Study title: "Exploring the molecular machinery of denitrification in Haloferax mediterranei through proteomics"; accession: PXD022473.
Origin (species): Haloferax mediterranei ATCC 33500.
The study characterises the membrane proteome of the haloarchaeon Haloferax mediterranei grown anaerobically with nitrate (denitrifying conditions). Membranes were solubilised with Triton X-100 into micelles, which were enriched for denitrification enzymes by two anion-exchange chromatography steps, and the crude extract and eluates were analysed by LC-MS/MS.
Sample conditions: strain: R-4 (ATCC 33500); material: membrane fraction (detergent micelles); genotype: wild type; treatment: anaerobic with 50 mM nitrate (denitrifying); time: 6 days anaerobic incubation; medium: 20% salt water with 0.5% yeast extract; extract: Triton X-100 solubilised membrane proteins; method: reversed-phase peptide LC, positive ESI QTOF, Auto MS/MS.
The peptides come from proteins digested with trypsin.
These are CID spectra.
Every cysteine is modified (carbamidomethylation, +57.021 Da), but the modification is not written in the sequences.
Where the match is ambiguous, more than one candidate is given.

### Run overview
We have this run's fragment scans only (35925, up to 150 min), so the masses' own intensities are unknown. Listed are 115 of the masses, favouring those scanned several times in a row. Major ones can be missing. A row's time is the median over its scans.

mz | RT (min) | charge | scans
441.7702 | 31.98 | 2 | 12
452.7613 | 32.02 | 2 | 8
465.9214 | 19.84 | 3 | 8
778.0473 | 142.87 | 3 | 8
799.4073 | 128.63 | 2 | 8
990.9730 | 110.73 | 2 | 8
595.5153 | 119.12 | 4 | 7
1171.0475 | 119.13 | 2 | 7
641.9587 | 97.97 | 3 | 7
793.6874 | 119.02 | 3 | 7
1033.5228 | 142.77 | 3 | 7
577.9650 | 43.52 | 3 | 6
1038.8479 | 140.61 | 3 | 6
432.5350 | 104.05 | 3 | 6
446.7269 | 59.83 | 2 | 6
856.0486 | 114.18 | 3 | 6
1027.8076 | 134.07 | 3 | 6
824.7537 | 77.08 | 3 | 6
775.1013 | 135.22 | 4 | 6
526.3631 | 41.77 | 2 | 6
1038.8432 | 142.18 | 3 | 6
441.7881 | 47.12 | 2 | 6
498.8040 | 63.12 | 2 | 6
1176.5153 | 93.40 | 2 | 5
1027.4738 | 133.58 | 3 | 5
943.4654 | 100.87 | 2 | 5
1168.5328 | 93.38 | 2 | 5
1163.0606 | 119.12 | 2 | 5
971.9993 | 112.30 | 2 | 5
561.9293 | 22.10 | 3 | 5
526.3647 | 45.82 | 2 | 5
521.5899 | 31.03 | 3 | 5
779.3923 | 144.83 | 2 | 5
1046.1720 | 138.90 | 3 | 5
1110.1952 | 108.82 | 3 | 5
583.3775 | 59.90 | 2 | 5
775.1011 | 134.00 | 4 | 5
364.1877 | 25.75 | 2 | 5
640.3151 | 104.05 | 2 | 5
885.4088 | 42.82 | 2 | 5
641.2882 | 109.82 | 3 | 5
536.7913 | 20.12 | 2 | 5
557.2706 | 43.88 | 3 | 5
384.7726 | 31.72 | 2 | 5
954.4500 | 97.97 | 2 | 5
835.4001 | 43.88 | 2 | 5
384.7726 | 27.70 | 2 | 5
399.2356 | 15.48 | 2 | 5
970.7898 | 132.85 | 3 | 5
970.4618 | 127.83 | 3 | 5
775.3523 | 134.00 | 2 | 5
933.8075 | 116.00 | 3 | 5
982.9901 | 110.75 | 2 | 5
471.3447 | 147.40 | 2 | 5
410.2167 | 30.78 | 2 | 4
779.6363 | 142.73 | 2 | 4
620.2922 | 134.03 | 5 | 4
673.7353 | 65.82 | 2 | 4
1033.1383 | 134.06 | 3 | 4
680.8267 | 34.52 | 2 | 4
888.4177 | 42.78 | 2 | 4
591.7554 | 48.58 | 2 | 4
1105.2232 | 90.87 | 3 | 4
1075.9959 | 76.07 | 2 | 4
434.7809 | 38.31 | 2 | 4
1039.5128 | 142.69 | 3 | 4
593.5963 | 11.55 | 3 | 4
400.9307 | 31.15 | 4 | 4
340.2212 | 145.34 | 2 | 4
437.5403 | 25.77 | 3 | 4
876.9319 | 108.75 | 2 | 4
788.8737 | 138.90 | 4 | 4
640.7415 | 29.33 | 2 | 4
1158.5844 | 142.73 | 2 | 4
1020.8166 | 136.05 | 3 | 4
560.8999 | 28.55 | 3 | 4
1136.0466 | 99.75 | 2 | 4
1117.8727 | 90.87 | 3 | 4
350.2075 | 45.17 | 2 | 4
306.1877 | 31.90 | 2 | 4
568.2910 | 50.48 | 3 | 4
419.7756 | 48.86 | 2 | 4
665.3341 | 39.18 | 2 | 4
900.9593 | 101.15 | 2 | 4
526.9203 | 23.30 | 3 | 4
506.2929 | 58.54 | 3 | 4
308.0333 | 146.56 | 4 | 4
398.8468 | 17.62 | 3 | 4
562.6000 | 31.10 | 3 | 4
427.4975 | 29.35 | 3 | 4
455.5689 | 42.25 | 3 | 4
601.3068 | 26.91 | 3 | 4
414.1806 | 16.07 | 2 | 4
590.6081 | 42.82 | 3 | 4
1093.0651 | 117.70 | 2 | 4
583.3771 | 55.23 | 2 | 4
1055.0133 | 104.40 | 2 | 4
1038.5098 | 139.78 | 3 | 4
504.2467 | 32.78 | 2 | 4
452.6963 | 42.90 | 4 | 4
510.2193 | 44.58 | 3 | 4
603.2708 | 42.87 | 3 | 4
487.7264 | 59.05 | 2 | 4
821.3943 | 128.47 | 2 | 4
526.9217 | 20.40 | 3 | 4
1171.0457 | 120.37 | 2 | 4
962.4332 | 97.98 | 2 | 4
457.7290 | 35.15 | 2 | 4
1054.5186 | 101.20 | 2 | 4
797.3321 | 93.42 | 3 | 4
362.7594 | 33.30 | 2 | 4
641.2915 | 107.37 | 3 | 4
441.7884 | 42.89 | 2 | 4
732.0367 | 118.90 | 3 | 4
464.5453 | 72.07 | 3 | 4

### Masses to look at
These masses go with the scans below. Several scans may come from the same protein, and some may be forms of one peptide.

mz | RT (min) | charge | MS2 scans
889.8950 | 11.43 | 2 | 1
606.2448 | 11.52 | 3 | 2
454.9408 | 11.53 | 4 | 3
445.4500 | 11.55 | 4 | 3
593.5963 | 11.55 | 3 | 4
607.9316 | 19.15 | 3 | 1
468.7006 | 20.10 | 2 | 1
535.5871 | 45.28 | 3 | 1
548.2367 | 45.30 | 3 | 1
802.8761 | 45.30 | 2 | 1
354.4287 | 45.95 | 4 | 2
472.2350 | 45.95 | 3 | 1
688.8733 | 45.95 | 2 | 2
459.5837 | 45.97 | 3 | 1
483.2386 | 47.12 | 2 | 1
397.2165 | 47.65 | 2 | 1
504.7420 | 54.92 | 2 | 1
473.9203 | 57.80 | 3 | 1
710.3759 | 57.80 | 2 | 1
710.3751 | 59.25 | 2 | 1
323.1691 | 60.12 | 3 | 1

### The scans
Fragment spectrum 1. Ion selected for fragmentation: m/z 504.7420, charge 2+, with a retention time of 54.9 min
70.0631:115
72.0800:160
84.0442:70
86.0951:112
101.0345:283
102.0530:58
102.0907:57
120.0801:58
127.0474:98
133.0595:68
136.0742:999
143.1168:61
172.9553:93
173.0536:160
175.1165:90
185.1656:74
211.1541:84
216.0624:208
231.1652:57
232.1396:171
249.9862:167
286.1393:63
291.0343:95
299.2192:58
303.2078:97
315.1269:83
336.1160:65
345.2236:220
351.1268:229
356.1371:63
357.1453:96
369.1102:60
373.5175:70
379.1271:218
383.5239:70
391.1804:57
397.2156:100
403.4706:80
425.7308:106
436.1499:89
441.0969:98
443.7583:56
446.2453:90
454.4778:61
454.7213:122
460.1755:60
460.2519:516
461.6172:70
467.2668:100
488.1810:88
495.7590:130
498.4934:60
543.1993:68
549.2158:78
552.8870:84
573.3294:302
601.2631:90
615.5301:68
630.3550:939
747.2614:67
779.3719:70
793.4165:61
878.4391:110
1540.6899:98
Rank 1: (carb)-GDYGLDLGR, probability 90%
Protein: Nucleoside diphosphate kinase (ndk, I3R868)
Peak annotations: immonium L/I at 86.0951 | b1 at 101.0345 | immonium Y at 136.0742 | y1 at 175.1165 | b2 at 216.0624 | y2 at 232.1396 | int. GLD at 286.1393 | int. DYG at 336.1160 | y3 at 345.2236 | a3 at 351.1268 | b3 at 379.1271 | y7++ at 397.2156 | b4 at 436.1499 | y8++ at 454.7213 | y4 at 460.2519 | y5 at 573.3294 | y6 at 630.3550 | y7 at 793.4165

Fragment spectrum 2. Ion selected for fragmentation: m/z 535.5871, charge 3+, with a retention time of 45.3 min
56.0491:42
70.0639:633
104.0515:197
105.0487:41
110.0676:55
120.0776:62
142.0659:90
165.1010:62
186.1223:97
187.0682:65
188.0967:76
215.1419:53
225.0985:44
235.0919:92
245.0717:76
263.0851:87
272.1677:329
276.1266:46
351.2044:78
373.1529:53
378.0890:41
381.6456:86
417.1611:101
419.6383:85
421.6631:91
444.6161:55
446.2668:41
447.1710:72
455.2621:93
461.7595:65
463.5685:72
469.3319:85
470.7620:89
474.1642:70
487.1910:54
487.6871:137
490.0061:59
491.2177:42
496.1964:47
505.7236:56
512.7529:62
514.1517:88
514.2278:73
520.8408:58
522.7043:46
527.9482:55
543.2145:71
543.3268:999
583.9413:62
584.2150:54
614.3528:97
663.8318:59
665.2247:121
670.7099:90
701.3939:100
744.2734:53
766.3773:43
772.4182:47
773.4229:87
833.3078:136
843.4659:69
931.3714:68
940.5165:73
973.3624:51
Rank 1: MMGETDPAASAPGTIR, probability 99%
Protein: Nucleoside diphosphate kinase (ndk, I3R868)
Peak annotations: immonium P at 70.0639 | immonium M at 104.0515 | y3-H2O++ at 186.1223 | a2 at 235.0919 | b2 at 263.0851 | y5++ at 272.1677 | y7++ at 351.2044 | y4 at 446.2668 | y10-H2O++ at 461.7595 | y10++ at 470.7620 | y5 at 543.3268 | y6 at 614.3528 | b6 at 665.2247 | y7 at 701.3939 | b7-H2O at 744.2734 | y8 at 772.4182 | b8 at 833.3078 | y9 at 843.4659 | y10 at 940.5165 | b10-H2O at 973.3624

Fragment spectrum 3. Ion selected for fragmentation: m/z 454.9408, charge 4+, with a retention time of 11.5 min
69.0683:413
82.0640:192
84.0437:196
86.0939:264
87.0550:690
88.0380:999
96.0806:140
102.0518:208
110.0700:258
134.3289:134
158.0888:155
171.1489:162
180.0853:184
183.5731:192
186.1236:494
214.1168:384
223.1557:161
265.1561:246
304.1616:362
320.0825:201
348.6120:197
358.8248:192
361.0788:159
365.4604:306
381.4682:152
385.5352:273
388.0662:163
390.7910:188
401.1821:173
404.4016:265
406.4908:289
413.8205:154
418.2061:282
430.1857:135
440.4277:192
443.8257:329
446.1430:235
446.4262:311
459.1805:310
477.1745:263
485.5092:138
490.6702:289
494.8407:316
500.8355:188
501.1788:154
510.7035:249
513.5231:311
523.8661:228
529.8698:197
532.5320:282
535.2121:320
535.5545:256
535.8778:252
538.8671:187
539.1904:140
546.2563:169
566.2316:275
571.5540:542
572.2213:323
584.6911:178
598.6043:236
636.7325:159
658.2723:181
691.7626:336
Rank 1: no peptide assigned

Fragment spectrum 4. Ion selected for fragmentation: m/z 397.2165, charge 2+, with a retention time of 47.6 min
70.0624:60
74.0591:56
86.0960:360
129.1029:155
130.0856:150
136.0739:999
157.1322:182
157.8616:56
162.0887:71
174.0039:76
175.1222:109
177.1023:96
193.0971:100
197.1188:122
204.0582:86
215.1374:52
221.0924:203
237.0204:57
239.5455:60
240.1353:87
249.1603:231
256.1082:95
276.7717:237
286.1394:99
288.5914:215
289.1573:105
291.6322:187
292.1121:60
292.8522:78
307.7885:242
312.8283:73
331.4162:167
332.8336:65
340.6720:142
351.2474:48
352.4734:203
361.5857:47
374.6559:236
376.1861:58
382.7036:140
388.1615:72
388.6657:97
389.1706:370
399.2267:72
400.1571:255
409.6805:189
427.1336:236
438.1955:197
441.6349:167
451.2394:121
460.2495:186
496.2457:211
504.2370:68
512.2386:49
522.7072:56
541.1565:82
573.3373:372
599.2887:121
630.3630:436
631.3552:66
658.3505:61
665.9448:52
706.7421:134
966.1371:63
Compared with scan 1, this peptide measures about 215.05 Da lighter. Recurring here: that scan's y1, y4, y5 and y6. Shifted by that mass: that scan's b4 to 221.0924 (b2 here).
Rank 1: YGLDLGR, probability 95%
Protein: Nucleoside diphosphate kinase (ndk, I3R868)
Peak annotations: immonium L/I at 86.0960 | immonium Y at 136.0739 | y1 at 175.1222 | a2 at 193.0971 | b2 at 221.0924 | int. GLD at 286.1394 | int. GLDL at 399.2267 | y4 at 460.2495 | y5 at 573.3373 | y6 at 630.3630

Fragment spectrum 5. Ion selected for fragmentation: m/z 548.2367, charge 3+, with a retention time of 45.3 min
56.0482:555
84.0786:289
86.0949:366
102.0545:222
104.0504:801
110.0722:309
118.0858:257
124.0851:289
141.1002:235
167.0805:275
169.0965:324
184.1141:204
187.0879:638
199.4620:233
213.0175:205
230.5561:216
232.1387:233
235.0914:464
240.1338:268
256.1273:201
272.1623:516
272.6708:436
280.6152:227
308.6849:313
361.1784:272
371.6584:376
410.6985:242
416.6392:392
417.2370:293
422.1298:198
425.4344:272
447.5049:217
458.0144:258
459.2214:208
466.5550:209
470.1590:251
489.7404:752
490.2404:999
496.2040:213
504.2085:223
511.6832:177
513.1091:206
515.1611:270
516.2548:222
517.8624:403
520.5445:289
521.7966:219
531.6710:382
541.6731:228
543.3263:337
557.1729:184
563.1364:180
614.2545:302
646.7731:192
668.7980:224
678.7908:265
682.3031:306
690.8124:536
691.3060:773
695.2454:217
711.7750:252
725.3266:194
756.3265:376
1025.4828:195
Rank 1: unknown

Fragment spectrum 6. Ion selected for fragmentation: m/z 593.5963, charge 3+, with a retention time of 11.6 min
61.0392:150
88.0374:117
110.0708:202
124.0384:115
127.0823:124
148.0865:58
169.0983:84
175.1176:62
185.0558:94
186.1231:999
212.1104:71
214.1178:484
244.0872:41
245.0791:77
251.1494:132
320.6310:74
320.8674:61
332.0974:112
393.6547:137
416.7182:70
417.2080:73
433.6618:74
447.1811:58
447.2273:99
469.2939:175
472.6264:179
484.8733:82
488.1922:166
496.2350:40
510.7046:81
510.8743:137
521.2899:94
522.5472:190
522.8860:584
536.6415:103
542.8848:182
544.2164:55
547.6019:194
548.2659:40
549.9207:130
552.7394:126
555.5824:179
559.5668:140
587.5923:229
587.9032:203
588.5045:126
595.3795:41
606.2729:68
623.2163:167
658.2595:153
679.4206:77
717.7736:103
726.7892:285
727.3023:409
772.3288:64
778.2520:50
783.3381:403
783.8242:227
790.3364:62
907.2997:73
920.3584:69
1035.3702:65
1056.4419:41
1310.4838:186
Rank 1: NVIHGSDHEDEGANER, probability 99%
Protein: Nucleoside diphosphate kinase (ndk, I3R868)
Peak annotations: immonium H at 110.0708 | y1 at 175.1176 | a2 at 186.1231 | b2 at 214.1178 | b4-NH3 at 447.2273 | b5 at 521.2899 | b10-NH3++ at 544.2164 | b10++ at 552.7394 | y15+++ at 555.5824 | parent-H2O+++ at 587.5923 | y12++ at 658.2595 | y13-H2O++ at 717.7736 | y13++ at 726.7892 | y7-H2O at 772.3288 | y14++ at 783.3381 | y7 at 790.3364 | y9 at 1056.4419

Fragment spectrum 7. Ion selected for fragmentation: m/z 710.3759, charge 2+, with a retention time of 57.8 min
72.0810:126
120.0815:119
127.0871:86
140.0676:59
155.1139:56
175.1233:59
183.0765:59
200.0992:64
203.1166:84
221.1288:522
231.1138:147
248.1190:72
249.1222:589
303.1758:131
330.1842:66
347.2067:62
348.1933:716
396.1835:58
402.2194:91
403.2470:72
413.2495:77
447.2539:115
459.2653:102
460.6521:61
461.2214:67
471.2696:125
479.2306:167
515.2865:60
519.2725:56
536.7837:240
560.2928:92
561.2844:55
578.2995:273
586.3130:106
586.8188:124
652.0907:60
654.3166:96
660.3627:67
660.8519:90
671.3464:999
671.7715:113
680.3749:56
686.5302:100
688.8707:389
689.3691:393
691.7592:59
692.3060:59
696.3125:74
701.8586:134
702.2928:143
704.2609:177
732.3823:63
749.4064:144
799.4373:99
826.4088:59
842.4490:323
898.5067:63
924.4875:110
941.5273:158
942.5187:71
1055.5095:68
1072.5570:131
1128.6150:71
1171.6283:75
Rank 1: TFVMVK(carb)PDGVQR, probability 90%
Protein: Nucleoside diphosphate kinase (ndk, I3R868)
Peak annotations: immonium V at 72.0810 | immonium F at 120.0815 | a2 at 221.1288 | b2-H2O at 231.1138 | b2 at 249.1222 | y2 at 303.1758 | b3-H2O at 330.1842 | b3 at 348.1933 | int. MVK(carb) at 402.2194 | y4 at 459.2653 | b4-H2O at 461.2214 | y8++ at 471.2696 | b4 at 479.2306 | y9++ at 536.7837 | b5-H2O at 560.2928 | b5 at 578.2995 | y10++ at 586.3130 | y10++ iso1 at 586.8188 | y6-NH3 at 654.3166 | y6 at 671.3464 | parent-NH3++ at 701.8586 | b6-NH3 at 732.3823 | b6 at 749.4064 | y7 at 842.4490 | y8-NH3 at 924.4875 | y8 at 941.5273 | y9-NH3 at 1055.5095 | y9 at 1072.5570 | y10 at 1171.6283

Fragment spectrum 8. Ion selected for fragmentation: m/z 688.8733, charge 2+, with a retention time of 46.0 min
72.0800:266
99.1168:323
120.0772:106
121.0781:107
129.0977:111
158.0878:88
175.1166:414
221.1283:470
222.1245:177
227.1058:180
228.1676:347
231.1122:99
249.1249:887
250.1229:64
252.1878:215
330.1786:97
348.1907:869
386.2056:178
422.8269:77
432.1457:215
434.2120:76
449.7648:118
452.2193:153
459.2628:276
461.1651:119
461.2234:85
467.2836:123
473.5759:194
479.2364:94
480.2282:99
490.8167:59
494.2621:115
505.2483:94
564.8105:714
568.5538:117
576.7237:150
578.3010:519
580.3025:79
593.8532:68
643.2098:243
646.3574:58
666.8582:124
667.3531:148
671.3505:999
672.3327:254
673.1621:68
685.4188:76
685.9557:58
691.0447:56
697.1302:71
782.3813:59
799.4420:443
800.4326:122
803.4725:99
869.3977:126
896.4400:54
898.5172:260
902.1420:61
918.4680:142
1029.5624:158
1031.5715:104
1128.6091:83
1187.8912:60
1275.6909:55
Against scan 7, the neutral mass is about 43.01 Da lighter. The peaks in common include scan 7's b2, b3, b4, b5, y4 and y6. Shifted by that mass, divided by the ion's charge: that scan's y7 to 799.4420, y8 to 898.5172, y8++ to 449.7648, y9 to 1029.5624, y10 to 1128.6091.
Rank 1: TFVMVKPDGVQR, probability 99%
Protein: Nucleoside diphosphate kinase (ndk, I3R868)
Peak annotations: immonium V at 72.0800 | y1 at 175.1166 | a2 at 221.1283 | b2-H2O at 231.1122 | b2 at 249.1249 | b3-H2O at 330.1786 | b3 at 348.1907 | y8++ at 449.7648 | y4 at 459.2628 | b4-H2O at 461.2234 | b4 at 479.2364 | y10++ at 564.8105 | b5 at 578.3010 | y6 at 671.3505 | y7 at 799.4420 | y8 at 898.5172 | b8 at 918.4680 | y9 at 1029.5624 | y10 at 1128.6091 | y11 at 1275.6909

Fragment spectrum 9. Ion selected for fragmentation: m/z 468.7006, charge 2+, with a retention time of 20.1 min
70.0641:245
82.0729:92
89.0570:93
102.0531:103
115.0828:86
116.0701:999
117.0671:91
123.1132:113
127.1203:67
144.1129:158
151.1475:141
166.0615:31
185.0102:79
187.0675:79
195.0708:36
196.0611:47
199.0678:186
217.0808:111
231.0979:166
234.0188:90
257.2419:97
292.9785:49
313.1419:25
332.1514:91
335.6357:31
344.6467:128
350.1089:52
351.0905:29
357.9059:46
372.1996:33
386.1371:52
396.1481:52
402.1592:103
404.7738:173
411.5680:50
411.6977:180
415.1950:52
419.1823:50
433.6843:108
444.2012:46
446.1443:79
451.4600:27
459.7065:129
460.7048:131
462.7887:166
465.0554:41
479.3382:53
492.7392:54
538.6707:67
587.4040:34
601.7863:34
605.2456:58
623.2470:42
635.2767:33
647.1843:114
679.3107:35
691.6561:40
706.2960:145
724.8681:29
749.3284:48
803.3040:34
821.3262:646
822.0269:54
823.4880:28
Rank 1: RMMGETDP, probability 85%
Protein: Nucleoside diphosphate kinase (ndk, I3R868)
Peak annotations: immonium P at 70.0641 | immonium E at 102.0531 | y1 at 116.0701 | int. TD at 217.0808 | y2 at 231.0979 | y3 at 332.1514 | b6-H2O++ at 344.6467 | b3-NH3 at 402.1592 | b3 at 419.1823 | b5 at 605.2456 | b6 at 706.2960 | b7-H2O at 803.3040 | b7 at 821.3262

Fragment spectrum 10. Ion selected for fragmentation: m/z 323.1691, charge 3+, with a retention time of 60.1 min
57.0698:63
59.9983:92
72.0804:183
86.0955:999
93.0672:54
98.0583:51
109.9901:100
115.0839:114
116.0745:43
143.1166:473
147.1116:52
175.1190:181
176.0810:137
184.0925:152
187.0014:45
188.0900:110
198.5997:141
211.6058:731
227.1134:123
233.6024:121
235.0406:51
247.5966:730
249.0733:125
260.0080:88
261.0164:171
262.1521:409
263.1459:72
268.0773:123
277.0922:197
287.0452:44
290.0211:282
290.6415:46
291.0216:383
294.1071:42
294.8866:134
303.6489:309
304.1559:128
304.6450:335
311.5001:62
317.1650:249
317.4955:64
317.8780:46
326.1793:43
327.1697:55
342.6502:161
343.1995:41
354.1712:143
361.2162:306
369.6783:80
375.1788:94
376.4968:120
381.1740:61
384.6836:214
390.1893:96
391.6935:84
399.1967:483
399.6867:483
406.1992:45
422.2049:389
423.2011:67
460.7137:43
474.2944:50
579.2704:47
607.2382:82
Rank 1: GLIGDIVSR and a calcium ion in place of two protons (+37.947 Da), position not fixed by the fragments, probability 90%
Protein: Nucleoside diphosphate kinase (ndk, I3R868)
Peak annotations: immonium V at 72.0804 | immonium L/I at 86.0955 | a2 at 143.1166 | y1 at 175.1190 | y2 at 262.1521 | parent-H2O+++ at 317.1650 | parent-NH3+++ at 317.4955 | y6++ at 342.6502 | y3 at 361.2162 | y7-H2O++ at 390.1893 | y7++ at 399.1967 | y4 at 474.2944

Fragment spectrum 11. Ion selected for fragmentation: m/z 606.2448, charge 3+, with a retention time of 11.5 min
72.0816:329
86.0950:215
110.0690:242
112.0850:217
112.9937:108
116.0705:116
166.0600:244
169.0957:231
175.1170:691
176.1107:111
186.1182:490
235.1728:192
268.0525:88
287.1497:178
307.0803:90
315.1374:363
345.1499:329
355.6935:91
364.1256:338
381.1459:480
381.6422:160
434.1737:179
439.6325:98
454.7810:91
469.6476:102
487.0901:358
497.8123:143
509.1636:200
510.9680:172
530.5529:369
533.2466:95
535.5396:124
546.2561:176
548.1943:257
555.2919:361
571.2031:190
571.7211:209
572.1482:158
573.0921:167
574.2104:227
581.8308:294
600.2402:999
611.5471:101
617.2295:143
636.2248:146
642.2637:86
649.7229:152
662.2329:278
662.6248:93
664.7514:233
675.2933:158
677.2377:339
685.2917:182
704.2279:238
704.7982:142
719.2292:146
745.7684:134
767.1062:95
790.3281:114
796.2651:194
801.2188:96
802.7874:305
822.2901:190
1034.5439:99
Compared with scan 6, the neutral mass is about 37.95 Da heavier. Recurring here: that scan's y1 and y7. Moved by the same mass, divided by the ion's charge: scan 6's b10++ to 571.7211, y12++ to 677.2377, y13++ to 745.7684.
Rank 1: NVIHGSDHEDEGANER plus a calcium ion in place of two protons (+37.947 Da), site not determined, probability 90%
Protein: Nucleoside diphosphate kinase (ndk, I3R868)
Peak annotations: immonium V at 72.0816 | immonium L/I at 86.0950 | immonium H at 110.0690 | immonium R-NH3 at 112.0850 | y1 at 175.1170 | b7++ at 381.1459 | y5 at 546.2561 | b10++ at 571.7211 | parent-H2O+++ at 600.2402 | b11++ at 636.2248 | b12++ at 664.7514 | y6 at 675.2933 | y12++ at 677.2377 | y13++ at 745.7684 | y7 at 790.3281

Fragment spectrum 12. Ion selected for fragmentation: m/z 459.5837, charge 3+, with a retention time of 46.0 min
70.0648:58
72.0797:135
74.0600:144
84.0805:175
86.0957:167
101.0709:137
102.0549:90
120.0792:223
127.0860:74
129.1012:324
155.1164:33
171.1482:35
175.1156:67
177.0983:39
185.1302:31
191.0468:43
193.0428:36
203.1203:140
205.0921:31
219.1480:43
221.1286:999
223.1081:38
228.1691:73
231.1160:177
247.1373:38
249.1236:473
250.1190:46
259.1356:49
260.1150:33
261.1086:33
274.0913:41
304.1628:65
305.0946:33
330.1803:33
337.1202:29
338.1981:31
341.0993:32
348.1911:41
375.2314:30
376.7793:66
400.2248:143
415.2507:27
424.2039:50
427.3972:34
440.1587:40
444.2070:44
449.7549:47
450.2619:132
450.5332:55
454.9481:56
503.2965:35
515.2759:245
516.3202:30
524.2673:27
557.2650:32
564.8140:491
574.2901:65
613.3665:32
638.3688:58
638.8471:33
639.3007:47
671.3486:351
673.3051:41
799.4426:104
Same neutral mass as scan 8, at another charge and at about the same time. Recurring here: that scan's b2, b3, y1, y6, y7, y8++ and y10++.
Rank 1: TFVMVKPDGVQR, probability 99%
Protein: Nucleoside diphosphate kinase (ndk, I3R868)
Peak annotations: immonium P at 70.0648 | immonium V at 72.0797 | a1 at 74.0600 | immonium K-NH3 at 84.0805 | immonium Q at 101.0709 | immonium F at 120.0792 | y1 at 175.1156 | a2 at 221.1286 | int. VK at 228.1691 | b2-H2O at 231.1160 | b2 at 249.1236 | b3-H2O at 330.1803 | b3 at 348.1911 | y7++ at 400.2248 | y8++ at 449.7549 | y9++ at 515.2759 | y5-NH3 at 557.2650 | y10++ at 564.8140 | y5 at 574.2901 | y6 at 671.3486 | y7 at 799.4426

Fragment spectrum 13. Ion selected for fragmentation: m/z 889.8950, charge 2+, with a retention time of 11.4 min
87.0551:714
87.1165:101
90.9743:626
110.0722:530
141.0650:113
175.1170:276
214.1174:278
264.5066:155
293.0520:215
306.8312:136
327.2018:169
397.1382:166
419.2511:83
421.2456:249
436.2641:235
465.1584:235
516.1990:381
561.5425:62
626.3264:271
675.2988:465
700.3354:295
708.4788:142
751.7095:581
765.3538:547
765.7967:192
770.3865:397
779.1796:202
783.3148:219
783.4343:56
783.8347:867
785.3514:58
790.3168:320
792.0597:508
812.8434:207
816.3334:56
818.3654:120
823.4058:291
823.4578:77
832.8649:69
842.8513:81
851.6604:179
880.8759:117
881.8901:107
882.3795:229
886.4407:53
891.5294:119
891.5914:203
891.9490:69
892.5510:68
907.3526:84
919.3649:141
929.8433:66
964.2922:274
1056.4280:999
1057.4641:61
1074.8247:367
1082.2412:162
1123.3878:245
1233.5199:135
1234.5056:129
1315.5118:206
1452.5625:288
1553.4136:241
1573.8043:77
The same neutral mass as scan 6, in a different charge state and at about the same time. Recurring here: that scan's b2, y1 and y9.
Rank 1: NVIHGSDHEDEGANER, probability 99%
Protein: Nucleoside diphosphate kinase (ndk, I3R868)
Peak annotations: a1 at 87.0551 | immonium H at 110.0722 | y1 at 175.1170 | b2 at 214.1174 | b3 at 327.2018 | y6 at 675.2988 | y14++ at 783.3148 | y7 at 790.3168 | y15++ at 832.8649 | parent-H2O++ at 880.8759 | y8 at 919.3649 | y9 at 1056.4280 | b11 at 1233.5199 | y12 at 1315.5118 | y13 at 1452.5625

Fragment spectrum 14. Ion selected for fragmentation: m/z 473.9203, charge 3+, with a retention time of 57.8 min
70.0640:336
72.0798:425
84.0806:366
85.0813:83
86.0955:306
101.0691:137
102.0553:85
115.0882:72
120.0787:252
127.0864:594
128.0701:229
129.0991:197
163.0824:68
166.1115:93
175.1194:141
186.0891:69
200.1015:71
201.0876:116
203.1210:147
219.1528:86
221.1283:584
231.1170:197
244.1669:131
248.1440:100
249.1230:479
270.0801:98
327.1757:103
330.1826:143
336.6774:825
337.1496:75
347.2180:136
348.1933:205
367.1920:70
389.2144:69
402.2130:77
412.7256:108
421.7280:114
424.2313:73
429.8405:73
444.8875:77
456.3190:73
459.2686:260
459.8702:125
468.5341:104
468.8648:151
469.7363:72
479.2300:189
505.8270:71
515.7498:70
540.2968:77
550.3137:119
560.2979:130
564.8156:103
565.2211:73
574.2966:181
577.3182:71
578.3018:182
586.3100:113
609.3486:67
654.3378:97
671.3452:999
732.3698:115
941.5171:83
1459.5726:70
Same neutral mass as scan 7, at another charge and at about the same time. The peaks in common include scan 7's b2, b3, b4, b5, y4, y6, y8 and y10++.
Rank 1: TFVMVK(carb)PDGVQR, probability 90%
Protein: Nucleoside diphosphate kinase (ndk, I3R868)
Peak annotations: immonium P at 70.0640 | immonium V at 72.0798 | immonium F at 120.0787 | y1 at 175.1194 | a2 at 221.1283 | b2-H2O at 231.1170 | b2 at 249.1230 | y6-H2O++ at 327.1757 | b3-H2O at 330.1826 | b3 at 348.1933 | y7-H2O++ at 412.7256 | y7++ at 421.7280 | y4 at 459.2686 | b4 at 479.2300 | b5-H2O at 560.2979 | y5 at 574.2966 | y10-H2O++ at 577.3182 | b5 at 578.3018 | y10++ at 586.3100 | y6 at 671.3452 | b6-NH3 at 732.3698 | y8 at 941.5171

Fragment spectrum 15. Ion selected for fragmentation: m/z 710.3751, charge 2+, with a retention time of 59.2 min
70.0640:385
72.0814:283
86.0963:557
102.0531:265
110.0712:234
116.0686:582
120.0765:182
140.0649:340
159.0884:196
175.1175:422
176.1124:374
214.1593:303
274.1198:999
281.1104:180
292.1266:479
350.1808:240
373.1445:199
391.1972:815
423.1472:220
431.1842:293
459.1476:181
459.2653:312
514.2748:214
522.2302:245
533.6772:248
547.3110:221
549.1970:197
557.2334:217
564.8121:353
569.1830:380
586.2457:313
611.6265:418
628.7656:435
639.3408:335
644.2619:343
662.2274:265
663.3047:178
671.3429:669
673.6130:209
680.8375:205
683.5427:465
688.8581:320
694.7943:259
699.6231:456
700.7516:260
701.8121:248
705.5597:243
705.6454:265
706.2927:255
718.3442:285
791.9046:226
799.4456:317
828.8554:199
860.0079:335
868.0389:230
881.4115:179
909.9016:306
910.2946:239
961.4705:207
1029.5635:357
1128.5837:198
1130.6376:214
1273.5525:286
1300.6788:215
Same neutral mass as scan 14, in a different charge state. A modification may sit on another residue here, which would move the fragments between the two sites. Recurring here: that scan's y1, y4 and y6.
Rank 1: (carb)-TFVMVKPDGVQR, probability 85%
Protein: Nucleoside diphosphate kinase (ndk, I3R868)
Peak annotations: immonium P at 70.0640 | immonium V at 72.0814 | y1 at 175.1175 | b2-H2O at 274.1198 | b2 at 292.1266 | b3 at 391.1972 | y4 at 459.2653 | b4 at 522.2302 | y10++ at 564.8121 | y6 at 671.3429 | y7 at 799.4456 | b8 at 961.4705 | y9 at 1029.5635

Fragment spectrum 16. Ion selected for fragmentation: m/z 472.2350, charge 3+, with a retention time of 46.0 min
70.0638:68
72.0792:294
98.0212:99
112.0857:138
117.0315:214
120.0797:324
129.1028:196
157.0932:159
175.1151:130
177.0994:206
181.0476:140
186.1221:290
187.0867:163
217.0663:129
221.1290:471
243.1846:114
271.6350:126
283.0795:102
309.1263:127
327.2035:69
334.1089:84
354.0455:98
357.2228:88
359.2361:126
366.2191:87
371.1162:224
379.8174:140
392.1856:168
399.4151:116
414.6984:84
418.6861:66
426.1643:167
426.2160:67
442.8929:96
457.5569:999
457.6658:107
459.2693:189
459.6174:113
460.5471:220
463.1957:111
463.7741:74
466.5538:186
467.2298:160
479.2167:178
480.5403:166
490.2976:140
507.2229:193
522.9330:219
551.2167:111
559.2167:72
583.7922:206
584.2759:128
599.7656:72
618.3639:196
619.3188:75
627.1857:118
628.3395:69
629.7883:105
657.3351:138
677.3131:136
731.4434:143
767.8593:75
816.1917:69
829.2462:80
Rank 1: TFVMVKPDGVQR with a potassium ion in place of a proton (+37.956 Da) (unlocalised), probability 30%
Protein: Nucleoside diphosphate kinase (ndk, I3R868), if the peptide is right
Peak annotations: immonium P at 70.0638 | immonium V at 72.0792 | immonium R-NH3 at 112.0857 | immonium F at 120.0797 | a2 at 221.1290 | y4 at 459.2693 | parent-NH3+++ at 466.5538 | b9++ at 507.2229 | y10++ at 583.7922 | y11++ at 657.3351

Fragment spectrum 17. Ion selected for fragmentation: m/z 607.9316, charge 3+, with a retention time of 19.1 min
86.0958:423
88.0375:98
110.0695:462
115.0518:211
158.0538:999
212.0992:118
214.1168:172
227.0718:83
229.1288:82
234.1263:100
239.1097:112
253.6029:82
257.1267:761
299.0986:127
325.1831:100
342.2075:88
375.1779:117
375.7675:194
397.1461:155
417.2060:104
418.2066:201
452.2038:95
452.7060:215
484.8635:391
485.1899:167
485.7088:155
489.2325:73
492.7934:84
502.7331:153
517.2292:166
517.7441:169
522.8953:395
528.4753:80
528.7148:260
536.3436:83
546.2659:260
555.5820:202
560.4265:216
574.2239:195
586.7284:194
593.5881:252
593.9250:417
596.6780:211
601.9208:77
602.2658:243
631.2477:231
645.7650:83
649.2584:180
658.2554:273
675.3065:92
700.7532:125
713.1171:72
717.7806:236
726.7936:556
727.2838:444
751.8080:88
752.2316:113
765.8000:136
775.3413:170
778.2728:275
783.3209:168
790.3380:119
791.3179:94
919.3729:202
Relative to scan 13, this peptide measures about 43.00 Da heavier. The peaks in common include that scan's y6, y8 and y14++.
Rank 1: (carb)-NVIHGSDHEDEGANER, probability 85%
Protein: Nucleoside diphosphate kinase (ndk, I3R868)
Peak annotations: immonium L/I at 86.0958 | immonium H at 110.0695 | b1 at 158.0538 | a2 at 229.1288 | b2-H2O at 239.1097 | b2 at 257.1267 | a3 at 342.2075 | int. HGSD at 397.1461 | y3 at 418.2066 | b8++ at 452.2038 | y13+++ at 484.8635 | y4 at 489.2325 | y9++ at 528.7148 | y5 at 546.2659 | y15+++ at 555.5820 | parent-H2O+++ at 601.9208 | parent-NH3+++ at 602.2658 | y12-H2O++ at 649.2584 | y12++ at 658.2554 | y6 at 675.3065 | y13-H2O++ at 717.7806 | y13++ at 726.7936 | y14++ at 783.3209 | y7 at 790.3380 | y8 at 919.3729

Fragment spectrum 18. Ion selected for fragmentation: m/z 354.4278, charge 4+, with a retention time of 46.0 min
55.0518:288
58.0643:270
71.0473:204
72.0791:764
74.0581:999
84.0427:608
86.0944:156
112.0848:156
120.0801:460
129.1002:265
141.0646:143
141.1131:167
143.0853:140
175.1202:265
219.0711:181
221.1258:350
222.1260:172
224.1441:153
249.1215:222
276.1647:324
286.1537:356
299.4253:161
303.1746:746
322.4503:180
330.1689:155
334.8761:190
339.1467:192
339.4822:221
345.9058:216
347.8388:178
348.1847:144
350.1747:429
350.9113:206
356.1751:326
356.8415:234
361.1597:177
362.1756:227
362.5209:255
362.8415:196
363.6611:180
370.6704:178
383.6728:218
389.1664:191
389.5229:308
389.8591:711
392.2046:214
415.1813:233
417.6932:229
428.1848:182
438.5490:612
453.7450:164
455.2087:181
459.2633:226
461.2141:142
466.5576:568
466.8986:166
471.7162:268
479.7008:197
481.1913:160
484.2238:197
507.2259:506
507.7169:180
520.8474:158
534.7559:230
Compared with scan 8, the neutral mass is about 37.95 Da heavier. Shared peaks include that scan's b2, b3, y1 and y4.
Rank 1: TFVMVKPDGVQR and a calcium ion in place of two protons (+37.947 Da), position not fixed by the fragments, probability 90%
Protein: Nucleoside diphosphate kinase (ndk, I3R868)
Peak annotations: immonium V at 72.0791 | a1 at 74.0581 | immonium Q-NH3 at 84.0427 | immonium R-NH3 at 112.0848 | immonium F at 120.0801 | y1 at 175.1202 | a2 at 221.1258 | b2 at 249.1215 | y2-NH3 at 286.1537 | y2 at 303.1746 | b3 at 348.1847 | y10+++ at 389.5229 | y11+++ at 438.5490 | y4 at 459.2633 | b4-H2O at 461.2141 | b9++ at 507.2259

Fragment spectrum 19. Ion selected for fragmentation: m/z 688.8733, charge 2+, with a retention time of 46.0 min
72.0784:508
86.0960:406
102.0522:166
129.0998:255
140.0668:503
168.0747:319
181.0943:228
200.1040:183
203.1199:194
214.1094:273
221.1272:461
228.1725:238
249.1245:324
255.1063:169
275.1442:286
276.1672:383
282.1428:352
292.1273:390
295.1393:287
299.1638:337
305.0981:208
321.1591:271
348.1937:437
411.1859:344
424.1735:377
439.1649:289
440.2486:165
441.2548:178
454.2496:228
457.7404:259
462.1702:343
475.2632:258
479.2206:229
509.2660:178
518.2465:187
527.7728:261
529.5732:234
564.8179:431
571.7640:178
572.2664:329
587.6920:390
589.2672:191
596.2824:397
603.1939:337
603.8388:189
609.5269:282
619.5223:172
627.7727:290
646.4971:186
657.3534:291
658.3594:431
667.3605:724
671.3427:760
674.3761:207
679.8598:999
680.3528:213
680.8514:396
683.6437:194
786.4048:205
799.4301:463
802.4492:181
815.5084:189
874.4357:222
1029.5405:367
Same precursor as scan 8 and at about the same time. The peaks in common include that scan's b2, b3, y6, y7, y9 and y10++.
Rank 1: TFVMVKPDGVQR, probability 90%
Protein: Nucleoside diphosphate kinase (ndk, I3R868)
Peak annotations: immonium V at 72.0784 | a2 at 221.1272 | b2 at 249.1245 | b3 at 348.1937 | int. VKPD at 440.2486 | y4-H2O at 441.2548 | y10++ at 564.8179 | y6 at 671.3427 | parent-H2O++ at 679.8598 | parent-NH3++ at 680.3528 | y7 at 799.4301 | y9 at 1029.5405

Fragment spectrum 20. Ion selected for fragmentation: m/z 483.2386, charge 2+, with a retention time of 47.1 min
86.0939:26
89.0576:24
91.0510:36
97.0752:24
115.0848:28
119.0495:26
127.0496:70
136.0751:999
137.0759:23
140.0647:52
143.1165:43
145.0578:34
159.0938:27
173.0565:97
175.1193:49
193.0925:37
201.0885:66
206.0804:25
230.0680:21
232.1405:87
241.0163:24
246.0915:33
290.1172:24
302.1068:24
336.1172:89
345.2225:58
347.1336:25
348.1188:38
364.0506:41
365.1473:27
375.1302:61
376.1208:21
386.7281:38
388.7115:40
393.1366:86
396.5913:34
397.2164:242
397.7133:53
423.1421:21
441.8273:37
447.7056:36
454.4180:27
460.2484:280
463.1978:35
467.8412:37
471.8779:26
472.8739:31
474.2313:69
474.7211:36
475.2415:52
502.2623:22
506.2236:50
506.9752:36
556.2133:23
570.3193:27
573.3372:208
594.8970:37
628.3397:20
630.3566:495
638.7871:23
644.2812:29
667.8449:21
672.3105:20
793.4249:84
Compared with scan 1, the neutral mass is about 43.01 Da lighter. Recurring here: scan 1's y1, y2, y3, y4, y5, y6, y7 and y7++. Shifted by that mass: that scan's b2 to 173.0565, b3 to 336.1172, b4 to 393.1366.
Rank 1: GDYGLDLGR, probability 99%
Protein: Nucleoside diphosphate kinase (ndk, I3R868)
Peak annotations: immonium L/I at 86.0939 | immonium Y at 136.0751 | b2 at 173.0565 | y1 at 175.1193 | y2 at 232.1405 | b3 at 336.1172 | y3 at 345.2225 | a4 at 365.1473 | b4-H2O at 375.1302 | b4 at 393.1366 | y7++ at 397.2164 | y4 at 460.2484 | parent-H2O++ at 474.2313 | parent-NH3++ at 474.7211 | b5 at 506.2236 | y5 at 573.3372 | y6 at 630.3566 | y7 at 793.4249

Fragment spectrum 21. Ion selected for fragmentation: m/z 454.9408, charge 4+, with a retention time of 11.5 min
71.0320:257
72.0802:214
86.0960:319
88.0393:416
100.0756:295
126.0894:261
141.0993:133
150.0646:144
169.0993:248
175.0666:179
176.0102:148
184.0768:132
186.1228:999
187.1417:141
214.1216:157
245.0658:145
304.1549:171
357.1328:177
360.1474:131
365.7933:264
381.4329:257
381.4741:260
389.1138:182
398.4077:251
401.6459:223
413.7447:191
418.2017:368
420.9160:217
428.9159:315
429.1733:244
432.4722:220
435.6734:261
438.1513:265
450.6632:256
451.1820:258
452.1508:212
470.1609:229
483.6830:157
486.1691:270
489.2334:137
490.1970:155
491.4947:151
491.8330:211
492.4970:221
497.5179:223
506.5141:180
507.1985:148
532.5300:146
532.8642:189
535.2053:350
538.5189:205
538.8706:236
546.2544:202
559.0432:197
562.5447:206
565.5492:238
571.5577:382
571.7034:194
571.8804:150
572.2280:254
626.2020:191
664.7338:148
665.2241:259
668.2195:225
Rank 1: none found

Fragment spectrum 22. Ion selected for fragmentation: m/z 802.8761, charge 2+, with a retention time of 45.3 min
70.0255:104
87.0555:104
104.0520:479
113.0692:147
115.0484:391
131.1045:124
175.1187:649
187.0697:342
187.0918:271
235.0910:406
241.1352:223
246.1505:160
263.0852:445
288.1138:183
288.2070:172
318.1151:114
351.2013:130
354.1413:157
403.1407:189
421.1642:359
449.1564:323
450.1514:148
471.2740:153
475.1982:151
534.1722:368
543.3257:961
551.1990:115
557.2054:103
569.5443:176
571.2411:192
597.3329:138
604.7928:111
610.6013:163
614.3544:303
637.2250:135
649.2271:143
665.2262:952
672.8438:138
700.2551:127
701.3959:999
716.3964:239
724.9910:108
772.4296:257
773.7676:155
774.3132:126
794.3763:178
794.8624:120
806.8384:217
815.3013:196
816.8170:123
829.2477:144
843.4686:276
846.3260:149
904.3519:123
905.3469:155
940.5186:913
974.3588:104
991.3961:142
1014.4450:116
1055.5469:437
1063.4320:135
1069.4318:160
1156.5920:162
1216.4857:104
Same neutral mass as scan 2, at another charge and at about the same time. The peaks in common include scan 2's b2, b6, y5, y6, y7, y8, y9 and y10.
Rank 1: MMGETDPAASAPGTIR, probability 99%
Protein: Nucleoside diphosphate kinase (ndk, I3R868)
Peak annotations: immonium M at 104.0520 | y1 at 175.1187 | int. GE at 187.0697 | a2 at 235.0910 | b2 at 263.0852 | y2 at 288.2070 | b4 at 449.1564 | y5 at 543.3257 | y6-NH3 at 597.3329 | y6 at 614.3544 | b6 at 665.2262 | y7 at 701.3959 | y8 at 772.4296 | b8-H2O at 815.3013 | y9 at 843.4686 | b9 at 904.3519 | y10 at 940.5186 | b10 at 991.3961 | y11 at 1055.5469 | y12 at 1156.5920 | b13 at 1216.4857

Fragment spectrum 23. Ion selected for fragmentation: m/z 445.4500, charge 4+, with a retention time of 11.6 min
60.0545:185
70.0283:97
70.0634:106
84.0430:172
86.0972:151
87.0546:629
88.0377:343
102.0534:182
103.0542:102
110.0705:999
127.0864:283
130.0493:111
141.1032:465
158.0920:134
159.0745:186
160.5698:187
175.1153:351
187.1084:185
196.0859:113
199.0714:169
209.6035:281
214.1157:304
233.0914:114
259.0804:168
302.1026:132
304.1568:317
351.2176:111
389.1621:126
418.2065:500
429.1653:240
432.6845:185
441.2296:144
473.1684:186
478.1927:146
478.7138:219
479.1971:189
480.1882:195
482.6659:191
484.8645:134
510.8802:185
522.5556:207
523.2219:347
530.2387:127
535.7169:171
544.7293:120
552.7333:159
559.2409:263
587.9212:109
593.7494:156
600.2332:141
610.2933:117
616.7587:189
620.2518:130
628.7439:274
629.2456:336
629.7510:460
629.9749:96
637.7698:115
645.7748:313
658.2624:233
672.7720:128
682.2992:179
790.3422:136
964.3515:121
The same neutral mass as scan 6, at another charge and at about the same time. Recurring here: scan 6's b2, b10++, y7 and y12++.
Rank 1: NVIHGSDHEDEGANER, probability 99%
Protein: Nucleoside diphosphate kinase (ndk, I3R868)
Peak annotations: immonium E-H2O at 84.0430 | immonium L/I at 86.0972 | a1 at 87.0546 | immonium H at 110.0705 | y1-NH3 at 158.0920 | y3++ at 209.6035 | b2 at 214.1157 | y2 at 304.1568 | y3 at 418.2065 | y13+++ at 484.8645 | y14+++ at 522.5556 | b10++ at 552.7333 | y11++ at 629.7510 | b12++ at 645.7748 | y12++ at 658.2624 | b13-NH3++ at 672.7720 | y7 at 790.3422

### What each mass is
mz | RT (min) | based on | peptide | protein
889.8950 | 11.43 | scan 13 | NVIHGSDHEDEGANER | ndk
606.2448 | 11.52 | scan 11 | NVIHGSDHEDEGANER and a calcium ion in place of two protons (+37.947 Da), position not fixed by the fragments | ndk
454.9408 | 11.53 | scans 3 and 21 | unknown | -
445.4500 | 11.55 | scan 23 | NVIHGSDHEDEGANER | ndk
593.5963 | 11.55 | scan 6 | NVIHGSDHEDEGANER | ndk
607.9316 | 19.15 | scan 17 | (carb)-NVIHGSDHEDEGANER | ndk
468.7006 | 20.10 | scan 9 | RMMGETDP | ndk
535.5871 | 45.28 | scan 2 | MMGETDPAASAPGTIR | ndk
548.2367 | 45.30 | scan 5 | unknown | -
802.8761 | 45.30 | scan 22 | MMGETDPAASAPGTIR | ndk
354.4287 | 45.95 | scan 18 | TFVMVKPDGVQR and a calcium ion in place of two protons (+37.947 Da), position not fixed by the fragments | ndk
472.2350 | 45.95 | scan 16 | TFVMVKPDGVQR, carrying a potassium ion in place of a proton (+37.956 Da) at an undetermined site (only a guess) | ndk, if the peptide is right
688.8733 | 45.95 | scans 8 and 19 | TFVMVKPDGVQR | ndk
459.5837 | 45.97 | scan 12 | TFVMVKPDGVQR | ndk
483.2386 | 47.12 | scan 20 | GDYGLDLGR | ndk
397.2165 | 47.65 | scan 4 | YGLDLGR | ndk
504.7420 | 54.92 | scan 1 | (carb)-GDYGLDLGR | ndk
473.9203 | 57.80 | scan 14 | TFVMVK(carb)PDGVQR | ndk
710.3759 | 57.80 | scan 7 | TFVMVK(carb)PDGVQR | ndk
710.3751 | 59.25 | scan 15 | (carb)-TFVMVKPDGVQR | ndk
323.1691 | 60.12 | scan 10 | GLIGDIVSR with a calcium ion in place of two protons (+37.947 Da); the site is not settled | ndk

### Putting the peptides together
- Scans 1, 2, 4, 6, 7, 8, 9, 10, 11, 12, 13, 14, 15, 17, 18, 19, 20, 22 and 23: 7 peptides of Nucleoside diphosphate kinase (ndk, I3R868). These scans cover residues 7-27 and 89-130 of its 154 residues. Scan 16 may belong here too.